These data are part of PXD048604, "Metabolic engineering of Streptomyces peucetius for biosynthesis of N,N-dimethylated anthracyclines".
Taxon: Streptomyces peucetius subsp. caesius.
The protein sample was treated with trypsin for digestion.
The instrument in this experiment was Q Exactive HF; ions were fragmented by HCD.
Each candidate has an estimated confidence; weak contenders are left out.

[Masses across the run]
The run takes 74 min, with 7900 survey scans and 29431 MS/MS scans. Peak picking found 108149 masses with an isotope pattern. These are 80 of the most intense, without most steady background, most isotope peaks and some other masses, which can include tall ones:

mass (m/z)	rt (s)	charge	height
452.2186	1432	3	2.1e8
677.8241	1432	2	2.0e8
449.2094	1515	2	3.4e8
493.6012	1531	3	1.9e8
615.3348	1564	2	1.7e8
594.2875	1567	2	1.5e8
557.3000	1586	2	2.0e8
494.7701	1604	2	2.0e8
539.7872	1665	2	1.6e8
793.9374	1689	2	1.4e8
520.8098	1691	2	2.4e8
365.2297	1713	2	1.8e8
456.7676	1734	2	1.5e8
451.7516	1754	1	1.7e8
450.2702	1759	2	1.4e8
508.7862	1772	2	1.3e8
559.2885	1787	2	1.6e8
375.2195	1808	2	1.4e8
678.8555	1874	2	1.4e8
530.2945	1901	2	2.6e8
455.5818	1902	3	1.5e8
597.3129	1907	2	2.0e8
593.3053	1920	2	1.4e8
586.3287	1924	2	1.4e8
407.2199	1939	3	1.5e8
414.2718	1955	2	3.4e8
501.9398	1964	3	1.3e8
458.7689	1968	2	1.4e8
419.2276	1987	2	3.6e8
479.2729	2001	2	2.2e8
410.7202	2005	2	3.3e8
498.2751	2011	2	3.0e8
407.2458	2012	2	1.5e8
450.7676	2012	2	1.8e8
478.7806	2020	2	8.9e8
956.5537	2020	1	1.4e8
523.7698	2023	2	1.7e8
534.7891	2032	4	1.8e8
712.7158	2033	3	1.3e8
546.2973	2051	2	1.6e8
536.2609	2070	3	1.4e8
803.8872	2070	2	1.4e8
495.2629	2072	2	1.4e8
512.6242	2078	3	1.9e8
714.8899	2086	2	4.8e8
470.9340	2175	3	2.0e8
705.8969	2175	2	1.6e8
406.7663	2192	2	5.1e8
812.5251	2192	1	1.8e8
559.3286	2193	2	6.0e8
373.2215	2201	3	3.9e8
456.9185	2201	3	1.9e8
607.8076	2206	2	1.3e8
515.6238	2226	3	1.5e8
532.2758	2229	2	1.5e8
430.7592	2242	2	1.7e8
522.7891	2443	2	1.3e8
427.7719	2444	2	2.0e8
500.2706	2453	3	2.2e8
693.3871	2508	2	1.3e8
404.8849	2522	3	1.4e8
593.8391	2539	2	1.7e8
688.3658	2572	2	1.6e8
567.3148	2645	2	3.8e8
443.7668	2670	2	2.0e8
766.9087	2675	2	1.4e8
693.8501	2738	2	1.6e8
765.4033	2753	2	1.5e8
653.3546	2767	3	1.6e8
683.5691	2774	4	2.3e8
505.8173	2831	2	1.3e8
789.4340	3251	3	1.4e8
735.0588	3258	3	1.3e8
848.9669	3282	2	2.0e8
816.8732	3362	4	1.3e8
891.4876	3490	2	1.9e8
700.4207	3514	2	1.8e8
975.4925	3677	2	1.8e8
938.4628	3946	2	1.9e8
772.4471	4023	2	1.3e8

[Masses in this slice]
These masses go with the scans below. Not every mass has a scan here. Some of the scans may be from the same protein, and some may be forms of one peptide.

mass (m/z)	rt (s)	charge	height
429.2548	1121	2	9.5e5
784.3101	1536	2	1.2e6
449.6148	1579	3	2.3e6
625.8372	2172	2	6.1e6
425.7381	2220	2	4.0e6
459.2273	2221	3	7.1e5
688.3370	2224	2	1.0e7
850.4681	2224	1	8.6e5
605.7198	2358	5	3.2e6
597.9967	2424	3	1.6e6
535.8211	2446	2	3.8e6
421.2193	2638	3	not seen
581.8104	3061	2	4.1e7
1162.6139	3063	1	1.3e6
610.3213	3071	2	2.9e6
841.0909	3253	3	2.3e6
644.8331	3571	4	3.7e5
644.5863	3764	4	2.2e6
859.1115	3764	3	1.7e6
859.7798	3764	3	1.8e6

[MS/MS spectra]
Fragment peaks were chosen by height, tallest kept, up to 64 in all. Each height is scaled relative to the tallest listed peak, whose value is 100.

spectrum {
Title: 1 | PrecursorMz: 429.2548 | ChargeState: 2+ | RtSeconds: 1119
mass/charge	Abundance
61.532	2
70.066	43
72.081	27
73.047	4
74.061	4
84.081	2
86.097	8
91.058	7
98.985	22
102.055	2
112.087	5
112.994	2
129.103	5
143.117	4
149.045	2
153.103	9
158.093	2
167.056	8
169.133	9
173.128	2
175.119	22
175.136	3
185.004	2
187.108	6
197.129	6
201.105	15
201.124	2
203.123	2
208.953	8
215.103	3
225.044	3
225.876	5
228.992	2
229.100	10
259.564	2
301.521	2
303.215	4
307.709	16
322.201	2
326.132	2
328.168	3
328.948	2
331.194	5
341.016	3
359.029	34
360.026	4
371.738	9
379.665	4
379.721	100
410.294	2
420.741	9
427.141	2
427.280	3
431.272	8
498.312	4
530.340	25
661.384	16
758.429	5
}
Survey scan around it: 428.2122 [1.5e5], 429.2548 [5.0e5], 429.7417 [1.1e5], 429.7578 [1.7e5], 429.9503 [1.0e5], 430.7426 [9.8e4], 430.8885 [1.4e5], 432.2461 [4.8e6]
ID: VPMVQKR
Assignment confidence: 99%
Peaks accounted for: {"y6++": 379.72, "Imm-P": 70.07, "Imm-V": 72.08, "y4": 530.34, "y1": 175.12, "y5": 661.38, "internal PM-CO": 201.11, "internal PM": 229.10, "prec-NH3++": 420.74, "a2": 169.13, "y3": 431.27, "b2": 197.13, "y5++": 331.19, "Imm-R-NH3": 112.09, "y6": 758.43, "y2": 303.22, "b3": 328.17, "Imm-K-NH3": 84.08, "y1-NH3": 158.09}

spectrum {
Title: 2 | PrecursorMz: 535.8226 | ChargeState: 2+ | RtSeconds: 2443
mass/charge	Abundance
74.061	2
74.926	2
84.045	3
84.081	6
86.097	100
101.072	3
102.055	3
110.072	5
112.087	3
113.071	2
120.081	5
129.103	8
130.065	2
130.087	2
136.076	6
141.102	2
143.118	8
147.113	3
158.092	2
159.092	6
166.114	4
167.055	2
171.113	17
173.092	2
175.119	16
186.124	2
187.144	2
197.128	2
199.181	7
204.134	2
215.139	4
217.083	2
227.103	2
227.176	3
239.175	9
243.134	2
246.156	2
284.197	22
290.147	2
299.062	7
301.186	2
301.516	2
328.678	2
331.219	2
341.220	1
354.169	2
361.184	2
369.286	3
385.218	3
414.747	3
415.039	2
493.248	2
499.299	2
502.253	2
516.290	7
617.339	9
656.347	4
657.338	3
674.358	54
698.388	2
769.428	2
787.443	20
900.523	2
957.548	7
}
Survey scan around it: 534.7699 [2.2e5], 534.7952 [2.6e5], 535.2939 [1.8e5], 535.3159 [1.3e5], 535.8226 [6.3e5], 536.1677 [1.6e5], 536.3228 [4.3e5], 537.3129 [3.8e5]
ID: IGLLGTGNVAR
Assignment confidence: 99%
Peaks accounted for: {"Imm-L/I": 86.10, "y7": 674.36, "b3": 284.20, "y8": 787.44, "b2": 171.11, "y1": 175.12, "y6": 617.34, "a2": 143.12, "internal LL-CO": 199.18, "y5": 516.29, "y10": 957.55, "y7-H2O": 656.35, "Imm-R-NH3": 112.09, "y8-H2O++": 385.22, "internal LL": 227.18, "y7-NH3": 657.34, "y1-NH3": 158.09, "Imm-T": 74.06, "y2": 246.16, "y8-H2O": 769.43, "y9": 900.52, "y7-H2O++": 328.68, "internal GLLG": 341.22}

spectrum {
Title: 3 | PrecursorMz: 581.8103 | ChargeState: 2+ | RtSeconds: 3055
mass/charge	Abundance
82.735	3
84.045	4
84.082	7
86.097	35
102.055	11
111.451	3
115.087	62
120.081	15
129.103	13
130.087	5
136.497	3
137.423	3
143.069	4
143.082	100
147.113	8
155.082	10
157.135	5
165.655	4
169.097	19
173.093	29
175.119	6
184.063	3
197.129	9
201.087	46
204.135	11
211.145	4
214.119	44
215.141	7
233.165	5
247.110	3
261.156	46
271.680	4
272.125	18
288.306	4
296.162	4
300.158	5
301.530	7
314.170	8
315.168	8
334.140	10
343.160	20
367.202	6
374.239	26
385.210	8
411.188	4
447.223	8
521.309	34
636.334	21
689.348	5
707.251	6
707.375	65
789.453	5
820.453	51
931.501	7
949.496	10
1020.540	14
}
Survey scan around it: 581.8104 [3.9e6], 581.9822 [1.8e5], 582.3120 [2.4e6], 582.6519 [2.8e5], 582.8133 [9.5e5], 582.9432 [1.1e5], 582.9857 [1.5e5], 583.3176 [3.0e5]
ID: AAAEIADFLGGK
Assignment confidence: 99%
Peaks accounted for: {"b2": 143.08, "y7": 707.38, "a2": 115.09, "y8": 820.45, "y3": 261.16, "internal AE": 201.09, "b3": 214.12, "Imm-L/I": 86.10, "y5": 521.31, "internal AE-CO": 173.09, "y4": 374.24, "y6": 636.33, "b4": 343.16, "internal AAE": 272.13, "Imm-F": 120.08, "y10": 1020.54, "y1-H2O": 129.10, "y2": 204.14, "Imm-E": 102.06, "internal ADF": 334.14, "y9": 949.50, "internal AAEI": 385.21, "y1": 147.11, "a4": 315.17, "internal AEI": 314.17, "internal IADF": 447.22, "Imm-K-NH3": 84.08, "y1-NH3": 130.09, "internal IAD": 300.16, "Imm-E-H2O": 84.05, "internal AEI-H2O": 296.16}

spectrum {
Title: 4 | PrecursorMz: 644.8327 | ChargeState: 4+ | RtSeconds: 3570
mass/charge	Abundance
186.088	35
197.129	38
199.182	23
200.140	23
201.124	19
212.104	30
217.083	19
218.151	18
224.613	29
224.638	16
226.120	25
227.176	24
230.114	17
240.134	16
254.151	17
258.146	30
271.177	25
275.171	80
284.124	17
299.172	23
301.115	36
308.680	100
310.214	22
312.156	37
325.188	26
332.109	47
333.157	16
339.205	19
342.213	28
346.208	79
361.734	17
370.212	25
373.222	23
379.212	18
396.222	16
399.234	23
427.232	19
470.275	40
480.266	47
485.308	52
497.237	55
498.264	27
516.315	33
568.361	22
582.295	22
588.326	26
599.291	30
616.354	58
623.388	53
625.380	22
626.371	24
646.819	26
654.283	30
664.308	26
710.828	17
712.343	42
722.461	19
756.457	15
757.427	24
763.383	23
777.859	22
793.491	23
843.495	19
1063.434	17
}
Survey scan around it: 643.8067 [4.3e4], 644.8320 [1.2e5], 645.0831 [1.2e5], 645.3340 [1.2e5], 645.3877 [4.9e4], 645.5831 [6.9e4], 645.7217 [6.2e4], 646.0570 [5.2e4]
ID: NAKPVIVATQMMESMITN[Deamidated]SRPTR
Assignment confidence: 90%
Peaks accounted for: {"y5++": 308.68, "y5": 616.35, "b6": 623.39, "y12++": 712.34, "b2": 186.09, "y11++": 646.82, "b8": 793.49, "y3": 373.22, "internal PVI": 310.21, "y10++": 582.30, "y13++": 777.86, "b7": 722.46, "b7++": 361.73}

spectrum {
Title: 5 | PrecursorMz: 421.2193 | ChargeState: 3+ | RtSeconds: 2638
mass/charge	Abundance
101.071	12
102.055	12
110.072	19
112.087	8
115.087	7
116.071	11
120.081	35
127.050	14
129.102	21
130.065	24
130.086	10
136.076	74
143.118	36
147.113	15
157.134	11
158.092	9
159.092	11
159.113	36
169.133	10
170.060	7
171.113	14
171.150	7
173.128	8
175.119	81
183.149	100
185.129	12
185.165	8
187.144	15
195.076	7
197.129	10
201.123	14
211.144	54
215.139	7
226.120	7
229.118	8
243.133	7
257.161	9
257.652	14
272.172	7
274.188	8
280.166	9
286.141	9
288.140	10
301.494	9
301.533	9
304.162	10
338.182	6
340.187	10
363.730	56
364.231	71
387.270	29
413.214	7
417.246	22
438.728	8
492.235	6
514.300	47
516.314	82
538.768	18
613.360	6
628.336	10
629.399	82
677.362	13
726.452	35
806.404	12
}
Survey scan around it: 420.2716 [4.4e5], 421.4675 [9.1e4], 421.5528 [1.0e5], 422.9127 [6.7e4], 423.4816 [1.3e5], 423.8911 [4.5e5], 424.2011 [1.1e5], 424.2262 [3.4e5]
ID: GDLAVEYPLER
Assignment confidence: 98%
Peaks accounted for: {"y1": 175.12, "Imm-Y": 136.08, "y4": 514.30, "y3": 417.25, "y4++": 257.65, "y5": 677.36, "Imm-E": 102.06, "y6": 806.40, "y2": 304.16, "internal PLE": 340.19, "b3": 286.14, "y1-NH3": 158.09, "Imm-R-NH3": 112.09}

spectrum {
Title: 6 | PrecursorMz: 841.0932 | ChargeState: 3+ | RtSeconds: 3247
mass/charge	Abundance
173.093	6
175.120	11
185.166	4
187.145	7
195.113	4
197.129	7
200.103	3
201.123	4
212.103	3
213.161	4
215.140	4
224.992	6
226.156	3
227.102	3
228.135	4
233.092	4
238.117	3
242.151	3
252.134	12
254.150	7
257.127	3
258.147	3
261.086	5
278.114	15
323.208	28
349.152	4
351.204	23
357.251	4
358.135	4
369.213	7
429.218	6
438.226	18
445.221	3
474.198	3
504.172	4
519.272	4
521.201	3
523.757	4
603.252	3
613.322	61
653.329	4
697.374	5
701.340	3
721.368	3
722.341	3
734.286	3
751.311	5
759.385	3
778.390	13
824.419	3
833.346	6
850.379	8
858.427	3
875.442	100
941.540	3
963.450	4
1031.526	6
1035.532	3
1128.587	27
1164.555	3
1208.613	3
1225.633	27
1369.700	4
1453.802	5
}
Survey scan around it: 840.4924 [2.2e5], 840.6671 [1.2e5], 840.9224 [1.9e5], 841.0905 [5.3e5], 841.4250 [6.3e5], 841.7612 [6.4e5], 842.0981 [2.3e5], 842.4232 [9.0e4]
ID: YNAGDVMIITAGSPPGVPGTTNMVR picked at isotope +3
Assignment confidence: 99%
Peaks accounted for: {"y8": 875.44, "y12++": 613.32, "y12": 1225.63, "y11": 1128.59, "internal PPGV": 351.20, "y8++": 438.23, "b2": 278.11, "y7": 778.39, "internal PPG": 252.13, "y1": 175.12, "internal PGV": 254.15, "internal VP": 197.13, "internal IT-CO": 187.15, "internal TA": 173.09, "y10": 1031.53, "y8-H2O++": 429.22, "b2-NH3": 261.09, "b7": 751.31, "internal PP": 195.11, "b3": 349.15, "y14": 1369.70, "internal IT": 215.14, "y4": 519.27, "b5-NH3": 504.17, "internal NAGD": 358.14, "b5": 521.20, "b7-NH3": 734.29, "y6": 721.37, "y12-NH3": 1208.61}

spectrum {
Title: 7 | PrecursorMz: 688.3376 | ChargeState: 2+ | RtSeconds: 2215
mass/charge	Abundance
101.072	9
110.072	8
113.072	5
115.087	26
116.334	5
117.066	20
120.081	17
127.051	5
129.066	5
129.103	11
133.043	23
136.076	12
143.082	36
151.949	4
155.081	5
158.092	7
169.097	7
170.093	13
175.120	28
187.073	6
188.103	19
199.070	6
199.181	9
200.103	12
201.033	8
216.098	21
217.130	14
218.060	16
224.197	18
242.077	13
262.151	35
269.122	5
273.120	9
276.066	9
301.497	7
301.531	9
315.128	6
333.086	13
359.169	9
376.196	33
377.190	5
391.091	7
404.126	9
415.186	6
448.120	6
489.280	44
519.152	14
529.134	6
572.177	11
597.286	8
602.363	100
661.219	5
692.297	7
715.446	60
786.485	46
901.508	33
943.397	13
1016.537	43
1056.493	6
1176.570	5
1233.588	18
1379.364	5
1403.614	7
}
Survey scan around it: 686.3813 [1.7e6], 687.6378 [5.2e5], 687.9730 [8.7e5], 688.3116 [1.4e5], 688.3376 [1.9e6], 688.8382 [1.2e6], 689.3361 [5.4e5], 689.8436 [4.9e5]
ID: AAGC[Carbamidomethyl]DDAILLNSR
Assignment confidence: 99%
Peaks accounted for: {"y5": 602.36, "y6": 715.45, "y7": 786.49, "y4": 489.28, "y9": 1016.54, "b2": 143.08, "y2": 262.15, "y3": 376.20, "y8": 901.51, "y1": 175.12, "a2": 115.09, "Imm-C(cam)": 133.04, "y11": 1233.59, "internal GC[Carbamidomethyl]": 218.06, "internal GC[Carbamidomethyl]D": 333.09, "b3": 200.10, "b6-H2O": 572.18, "y3-NH3": 359.17, "internal AG-CO": 101.07, "internal AGC[Carbamidomethyl]D": 404.13, "internal C[Carbamidomethyl]D": 276.07, "internal C[Carbamidomethyl]DD": 391.09, "y1-NH3": 158.09, "internal DA": 187.07, "internal DDAI": 415.19, "internal AG": 129.07, "b7": 661.22, "y10": 1176.57}

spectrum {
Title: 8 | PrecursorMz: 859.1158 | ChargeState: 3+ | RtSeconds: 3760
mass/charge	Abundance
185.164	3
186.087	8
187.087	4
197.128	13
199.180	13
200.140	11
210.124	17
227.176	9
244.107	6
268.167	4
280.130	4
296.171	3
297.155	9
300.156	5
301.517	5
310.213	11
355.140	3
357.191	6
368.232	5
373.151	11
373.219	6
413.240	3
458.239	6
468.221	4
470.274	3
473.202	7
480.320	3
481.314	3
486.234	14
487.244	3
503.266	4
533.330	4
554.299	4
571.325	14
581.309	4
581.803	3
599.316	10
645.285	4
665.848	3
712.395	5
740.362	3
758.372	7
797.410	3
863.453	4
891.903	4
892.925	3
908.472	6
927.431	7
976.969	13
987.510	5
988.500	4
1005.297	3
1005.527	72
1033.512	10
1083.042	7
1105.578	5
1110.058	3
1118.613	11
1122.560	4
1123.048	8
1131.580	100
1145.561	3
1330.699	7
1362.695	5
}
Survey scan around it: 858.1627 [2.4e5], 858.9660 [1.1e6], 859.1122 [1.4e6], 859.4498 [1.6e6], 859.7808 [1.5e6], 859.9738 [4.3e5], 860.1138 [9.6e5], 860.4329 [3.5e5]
Compared with scan 4, this peptide measures about 0.98 Da lighter. Shared peaks include that scan's b2 and y3. Shifted by that mass, divided by the ion's charge: that scan's y10++ to 581.80.
ID: NAKPVIVATQMMESMITNSRPTR
Assignment confidence: 90%
Peaks accounted for: {"y20++": 1131.58, "y17++": 976.97, "internal PVI": 310.21, "y18++": 1033.51, "b3-NH3": 297.16, "b2": 186.09, "y16++": 927.43, "y19++": 1083.04, "y6-NH3++": 357.19, "y3": 373.22, "y20-H2O++": 1122.56, "b3-H2O": 296.17, "internal PVIVA": 480.32, "y10++": 581.80}

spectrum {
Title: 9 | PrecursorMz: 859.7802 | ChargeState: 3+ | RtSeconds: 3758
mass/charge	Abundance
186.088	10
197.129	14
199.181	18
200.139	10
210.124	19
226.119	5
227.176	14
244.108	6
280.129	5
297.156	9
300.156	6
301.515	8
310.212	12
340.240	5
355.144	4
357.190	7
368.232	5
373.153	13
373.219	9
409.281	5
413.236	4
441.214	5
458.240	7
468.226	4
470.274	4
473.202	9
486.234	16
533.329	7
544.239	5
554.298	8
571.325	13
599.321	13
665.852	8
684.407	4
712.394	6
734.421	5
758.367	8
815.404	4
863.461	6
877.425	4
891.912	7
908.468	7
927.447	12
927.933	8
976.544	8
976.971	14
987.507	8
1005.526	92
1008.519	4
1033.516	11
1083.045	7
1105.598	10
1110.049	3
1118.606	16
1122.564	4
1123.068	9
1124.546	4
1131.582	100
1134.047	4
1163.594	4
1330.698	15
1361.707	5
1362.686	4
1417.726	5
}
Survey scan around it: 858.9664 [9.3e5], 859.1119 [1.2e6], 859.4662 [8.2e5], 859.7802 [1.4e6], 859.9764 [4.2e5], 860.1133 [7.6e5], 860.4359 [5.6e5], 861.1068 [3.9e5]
ID: NAKPVIVATQMMESMITNSRPTR picked at isotope +2
Assignment confidence: 90%
Peaks accounted for: {"y20++": 1131.58, "y17++": 976.97, "y5-NH3": 599.32, "y16++": 927.45, "internal PVI": 310.21, "y18++": 1033.52, "b2": 186.09, "y20-NH3++": 1123.07, "y3": 373.22, "b3-NH3": 297.16, "y6-NH3++": 357.19, "y19++": 1083.05, "y15++": 891.91, "y6-H2O": 712.39, "internal PVIV": 409.28, "y20-H2O++": 1122.56}

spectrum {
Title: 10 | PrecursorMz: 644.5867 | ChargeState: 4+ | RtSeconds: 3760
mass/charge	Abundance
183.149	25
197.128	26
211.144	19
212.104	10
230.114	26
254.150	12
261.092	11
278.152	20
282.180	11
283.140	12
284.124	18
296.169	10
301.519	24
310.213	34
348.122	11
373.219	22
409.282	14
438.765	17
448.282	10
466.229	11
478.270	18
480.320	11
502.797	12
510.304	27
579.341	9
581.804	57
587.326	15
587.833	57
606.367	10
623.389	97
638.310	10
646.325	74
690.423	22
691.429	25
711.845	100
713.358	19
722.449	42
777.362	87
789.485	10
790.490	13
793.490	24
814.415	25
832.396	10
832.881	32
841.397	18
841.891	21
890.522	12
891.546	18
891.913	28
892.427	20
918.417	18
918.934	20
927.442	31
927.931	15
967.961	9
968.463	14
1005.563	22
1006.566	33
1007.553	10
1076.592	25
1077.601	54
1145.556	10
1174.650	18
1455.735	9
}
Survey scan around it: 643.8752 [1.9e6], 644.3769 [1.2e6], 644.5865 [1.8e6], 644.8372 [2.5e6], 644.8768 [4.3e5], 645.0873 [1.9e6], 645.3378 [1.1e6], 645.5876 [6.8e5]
Same neutral mass as scan 8, at another charge and at about the same time. Shared peaks include that scan's y3, y10++ and y16++.
ID: NAKPVIVATQMMESMITNSRPTR
Assignment confidence: 90%
Peaks accounted for: {"y12++": 711.85, "b6": 623.39, "y13++": 777.36, "y11++": 646.33, "y10++": 581.80, "b7": 722.45, "internal PVI": 310.21, "y14-NH3++": 832.88, "y16++": 927.44, "y15++": 891.91, "b5": 510.30, "internal TQ": 230.11, "internal PV": 197.13, "y7-NH3": 814.42, "b8": 793.49, "y3": 373.22, "b10-NH3": 1005.56, "y14++ 13C": 841.89, "y16-NH3++": 918.93, "y6-NH3": 713.36, "y14++": 841.40, "b9-H2O++": 438.77, "internal PVIV": 409.28, "y17-NH3++": 968.46, "b10-H2O++": 502.80, "internal ME": 261.09, "internal MES": 348.12, "internal PVIVA": 480.32, "internal TQ-H2O": 212.10, "y14-H2O++": 832.40, "b3-H2O": 296.17, "b6-NH3": 606.37, "y17-H2O++": 967.96}

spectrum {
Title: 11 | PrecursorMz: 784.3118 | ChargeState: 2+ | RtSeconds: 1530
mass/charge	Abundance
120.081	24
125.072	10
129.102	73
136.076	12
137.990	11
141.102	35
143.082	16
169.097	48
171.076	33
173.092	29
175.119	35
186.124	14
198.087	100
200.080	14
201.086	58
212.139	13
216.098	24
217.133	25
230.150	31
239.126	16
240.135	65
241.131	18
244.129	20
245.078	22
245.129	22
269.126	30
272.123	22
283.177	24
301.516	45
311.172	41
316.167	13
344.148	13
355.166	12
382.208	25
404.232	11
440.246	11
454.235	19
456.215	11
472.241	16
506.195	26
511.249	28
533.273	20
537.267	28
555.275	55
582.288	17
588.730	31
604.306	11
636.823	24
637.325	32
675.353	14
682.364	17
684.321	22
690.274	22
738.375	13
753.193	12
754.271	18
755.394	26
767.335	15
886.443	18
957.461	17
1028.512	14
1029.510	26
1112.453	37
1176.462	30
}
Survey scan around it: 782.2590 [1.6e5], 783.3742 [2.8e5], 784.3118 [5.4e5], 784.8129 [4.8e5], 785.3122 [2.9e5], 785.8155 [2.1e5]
ID: not identified

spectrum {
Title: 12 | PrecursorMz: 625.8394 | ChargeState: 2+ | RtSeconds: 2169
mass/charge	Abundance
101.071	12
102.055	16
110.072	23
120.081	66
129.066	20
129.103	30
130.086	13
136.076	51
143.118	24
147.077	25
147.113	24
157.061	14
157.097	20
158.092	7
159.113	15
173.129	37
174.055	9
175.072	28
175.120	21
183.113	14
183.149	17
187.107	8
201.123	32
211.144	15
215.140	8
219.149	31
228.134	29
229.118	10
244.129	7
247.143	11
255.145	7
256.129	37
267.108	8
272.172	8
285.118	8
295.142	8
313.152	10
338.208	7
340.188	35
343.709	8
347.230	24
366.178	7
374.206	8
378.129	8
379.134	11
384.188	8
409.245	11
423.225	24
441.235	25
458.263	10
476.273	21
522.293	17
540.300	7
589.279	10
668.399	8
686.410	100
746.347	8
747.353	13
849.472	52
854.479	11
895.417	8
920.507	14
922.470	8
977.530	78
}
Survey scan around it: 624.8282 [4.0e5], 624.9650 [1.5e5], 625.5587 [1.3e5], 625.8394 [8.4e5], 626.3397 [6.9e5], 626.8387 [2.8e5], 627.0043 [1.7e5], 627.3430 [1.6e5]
ID: SSVGAYPIETVK
Assignment confidence: 99%
Peaks accounted for: {"y6": 686.41, "y9": 977.53, "y7": 849.47, "Imm-Y": 136.08, "internal TV-CO": 173.13, "b3-H2O": 256.13, "internal PIE": 340.19, "internal TV": 201.12, "y1-H2O": 129.10, "internal VGA": 228.13, "b2": 175.07, "a2": 147.08, "internal PIET": 441.24, "y1": 147.11, "y3": 347.23, "y4": 476.27, "internal VG": 157.10, "internal GA": 129.07, "internal PI-CO": 183.15, "Imm-E": 102.06, "internal SV-CO": 159.11, "internal PI": 211.14, "internal TV-H2O": 183.11, "b2-H2O": 157.06, "y8": 920.51, "y1-NH3": 130.09, "internal GA-CO": 101.07, "y4-H2O": 458.26, "b4-H2O": 313.15, "y6-H2O": 668.40, "b5-H2O": 384.19, "internal YPI": 374.21, "internal SV": 187.11, "y6++": 343.71, "internal SVG": 244.13, "internal PIETV": 540.30}

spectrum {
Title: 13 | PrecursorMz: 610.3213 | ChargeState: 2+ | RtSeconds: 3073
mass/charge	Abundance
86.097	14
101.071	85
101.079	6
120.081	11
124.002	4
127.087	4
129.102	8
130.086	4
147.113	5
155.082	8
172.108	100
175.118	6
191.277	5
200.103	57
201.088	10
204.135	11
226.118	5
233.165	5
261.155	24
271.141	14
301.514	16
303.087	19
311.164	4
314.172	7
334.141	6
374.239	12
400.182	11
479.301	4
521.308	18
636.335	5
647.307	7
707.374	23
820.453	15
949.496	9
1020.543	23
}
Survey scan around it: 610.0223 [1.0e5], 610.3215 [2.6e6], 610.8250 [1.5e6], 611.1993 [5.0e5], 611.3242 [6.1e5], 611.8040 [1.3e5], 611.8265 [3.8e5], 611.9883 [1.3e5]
Compared with scan 3, the neutral mass is about 57.02 Da heavier. The peaks in common include scan 3's y3, y4, y5, y6, y7, y8, y9 and y10. Moved by the same mass: that scan's b2 to 200.10, b3 to 271.14, b4 to 400.18.
ID: [Carbamidomethyl]-AAAEIADFLGGK
Assignment confidence: 70%
Peaks accounted for: {"a2": 172.11, "a1": 101.07, "b2": 200.10, "y3": 261.16, "y10": 1020.54, "y7": 707.37, "y5": 521.31, "y8": 820.45, "Imm-L/I": 86.10, "b3": 271.14, "y4": 374.24, "b4": 400.18, "Imm-F": 120.08, "y2": 204.14, "internal AE": 201.09, "y9": 949.50, "y1-H2O": 129.10, "internal AEI": 314.17, "internal ADF": 334.14, "y6": 636.34, "y1": 147.11, "y1-NH3": 130.09}

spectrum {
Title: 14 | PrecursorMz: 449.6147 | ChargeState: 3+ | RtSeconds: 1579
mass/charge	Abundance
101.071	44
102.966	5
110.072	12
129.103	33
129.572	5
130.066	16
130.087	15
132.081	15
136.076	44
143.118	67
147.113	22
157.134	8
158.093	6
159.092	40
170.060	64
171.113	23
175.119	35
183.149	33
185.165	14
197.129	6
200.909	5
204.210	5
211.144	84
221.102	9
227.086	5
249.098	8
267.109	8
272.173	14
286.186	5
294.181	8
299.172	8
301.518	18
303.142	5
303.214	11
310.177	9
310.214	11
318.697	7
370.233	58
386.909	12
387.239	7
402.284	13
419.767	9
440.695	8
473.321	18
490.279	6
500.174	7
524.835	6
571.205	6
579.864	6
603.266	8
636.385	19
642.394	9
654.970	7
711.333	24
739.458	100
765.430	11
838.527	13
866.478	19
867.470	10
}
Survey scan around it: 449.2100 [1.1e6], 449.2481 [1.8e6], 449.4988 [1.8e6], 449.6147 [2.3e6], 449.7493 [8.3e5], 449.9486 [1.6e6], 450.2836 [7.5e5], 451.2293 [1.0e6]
ID: GLQPLVPGK[Carbamidomethyl]KPR
Assignment confidence: 35%
Not ruled out: GLQPLVPGKK[Carbamidomethyl]PR (35%)
Same sequence; the site is what is uncertain.
Peaks accounted for (best match): {"y6": 739.46, "a2": 143.12, "y6++": 370.23, "Imm-Q": 101.07, "y1": 175.12, "b2": 171.11, "y2": 272.17, "y7": 838.53, "internal PLV": 310.21, "y7++": 419.77, "b3": 299.17, "y9++": 524.84, "y1-NH3": 158.09}

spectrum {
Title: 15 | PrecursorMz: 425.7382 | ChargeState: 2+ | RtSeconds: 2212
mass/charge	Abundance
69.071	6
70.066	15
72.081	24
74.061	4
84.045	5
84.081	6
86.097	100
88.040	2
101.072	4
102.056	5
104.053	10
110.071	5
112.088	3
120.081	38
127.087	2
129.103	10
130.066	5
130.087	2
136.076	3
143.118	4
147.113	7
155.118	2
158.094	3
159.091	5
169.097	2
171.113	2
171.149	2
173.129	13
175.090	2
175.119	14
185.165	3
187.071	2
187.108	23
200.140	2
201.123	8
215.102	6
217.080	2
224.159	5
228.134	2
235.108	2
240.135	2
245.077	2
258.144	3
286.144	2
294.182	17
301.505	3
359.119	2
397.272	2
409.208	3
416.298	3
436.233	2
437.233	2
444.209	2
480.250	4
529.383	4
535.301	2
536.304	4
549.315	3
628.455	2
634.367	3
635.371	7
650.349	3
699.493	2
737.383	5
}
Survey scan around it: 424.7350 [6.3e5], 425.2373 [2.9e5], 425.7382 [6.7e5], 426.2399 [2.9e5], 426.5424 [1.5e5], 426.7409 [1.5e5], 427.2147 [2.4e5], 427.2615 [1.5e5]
ID: ISGIADFK
Assignment confidence: 99%
Peaks accounted for: {"Imm-L/I": 86.10, "Imm-F": 120.08, "y2": 294.18, "a2": 173.13, "y1-H2O": 129.10, "b2": 201.12, "y1": 147.11, "Imm-K-NH3": 84.08, "y7": 737.38, "internal GI-CO": 143.12, "y4": 480.25, "y3": 409.21, "y6": 650.35, "b3": 258.14, "y1-NH3": 130.09, "b3-H2O": 240.14, "internal GI": 171.11, "internal AD": 187.07, "Imm-D": 88.04}

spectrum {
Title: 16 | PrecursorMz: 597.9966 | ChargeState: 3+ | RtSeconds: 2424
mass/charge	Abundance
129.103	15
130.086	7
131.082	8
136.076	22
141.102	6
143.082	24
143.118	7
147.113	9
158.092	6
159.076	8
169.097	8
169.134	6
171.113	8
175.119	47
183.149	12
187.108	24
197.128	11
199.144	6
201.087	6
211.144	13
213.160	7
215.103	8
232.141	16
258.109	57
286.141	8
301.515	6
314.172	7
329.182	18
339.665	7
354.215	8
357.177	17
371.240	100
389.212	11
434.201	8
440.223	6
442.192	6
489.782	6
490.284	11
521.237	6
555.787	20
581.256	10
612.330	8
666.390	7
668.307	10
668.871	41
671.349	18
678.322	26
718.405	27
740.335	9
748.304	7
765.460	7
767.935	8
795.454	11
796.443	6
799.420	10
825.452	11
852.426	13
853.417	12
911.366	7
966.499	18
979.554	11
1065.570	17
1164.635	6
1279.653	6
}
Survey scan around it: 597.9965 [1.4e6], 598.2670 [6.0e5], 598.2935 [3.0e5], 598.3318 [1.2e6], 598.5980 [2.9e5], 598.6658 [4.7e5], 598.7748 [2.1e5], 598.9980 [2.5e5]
ID: AADVVLLPARN[Deamidated]GQDPVR
Assignment confidence: 95%
Peaks accounted for: {"y3": 371.24, "b3": 258.11, "y1": 175.12, "y12++": 668.87, "y13++": 718.41, "b2": 143.08, "internal DV-CO": 187.11, "y10++": 555.79, "y6": 671.35, "a4": 329.18, "b4": 357.18, "internal LP": 211.14, "internal LP-CO": 183.15, "internal PV": 197.13, "y15++": 825.45, "internal ADV": 286.14, "y3-NH3": 354.22, "y11++": 612.33, "y14++": 767.94, "internal DV": 215.10, "internal PA": 169.10, "internal VL": 213.16, "internal DVV": 314.17, "y1-NH3": 158.09, "internal PA-CO": 141.10, "internal PV-CO": 169.13, "internal VV": 199.14, "internal PARN[Deamidated]": 440.22}

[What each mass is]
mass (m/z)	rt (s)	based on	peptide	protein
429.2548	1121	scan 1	VPMVQKR	pyk
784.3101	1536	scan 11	unknown	-
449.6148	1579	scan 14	GLQPLVPGK[Carbamidomethyl]KPR (only a guess)	pyk, if the peptide is right
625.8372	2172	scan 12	SSVGAYPIETVK	pyk
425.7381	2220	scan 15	ISGIADFK	-
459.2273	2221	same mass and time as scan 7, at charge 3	AAGC[Carbamidomethyl]DDAILLNSR	-
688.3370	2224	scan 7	AAGC[Carbamidomethyl]DDAILLNSR	-
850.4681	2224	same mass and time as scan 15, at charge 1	ISGIADFK	-
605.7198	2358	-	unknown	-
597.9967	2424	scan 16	AADVVLLPARN[Deamidated]GQDPVR	-
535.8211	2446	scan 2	IGLLGTGNVAR	-
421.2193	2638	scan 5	GDLAVEYPLER	pyk
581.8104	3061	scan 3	AAAEIADFLGGK	pyk
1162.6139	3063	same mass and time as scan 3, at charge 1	AAAEIADFLGGK	pyk
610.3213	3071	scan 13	[Carbamidomethyl]-AAAEIADFLGGK (uncertain)	pyk, if the peptide is right
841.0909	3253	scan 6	YNAGDVMIITAGSPPGVPGTTNMVR picked at isotope +3	pyk
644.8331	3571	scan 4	NAKPVIVATQMMESMITN[Deamidated]SRPTR	pyk
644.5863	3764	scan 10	NAKPVIVATQMMESMITNSRPTR	pyk
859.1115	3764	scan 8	NAKPVIVATQMMESMITNSRPTR	pyk
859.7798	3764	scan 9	NAKPVIVATQMMESMITNSRPTR picked at isotope +2	pyk

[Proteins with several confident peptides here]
- Scans 1, 3, 4, 5, 6, 8, 9, 10 and 12: 6 peptides of Pyruvate kinase (pyk, A0ABY6IF33). These scans cover residues 242-259, 267-289, 312-323, 360-371 and 442-466 of its 476 residues. Scans 13 and 14 may belong here too.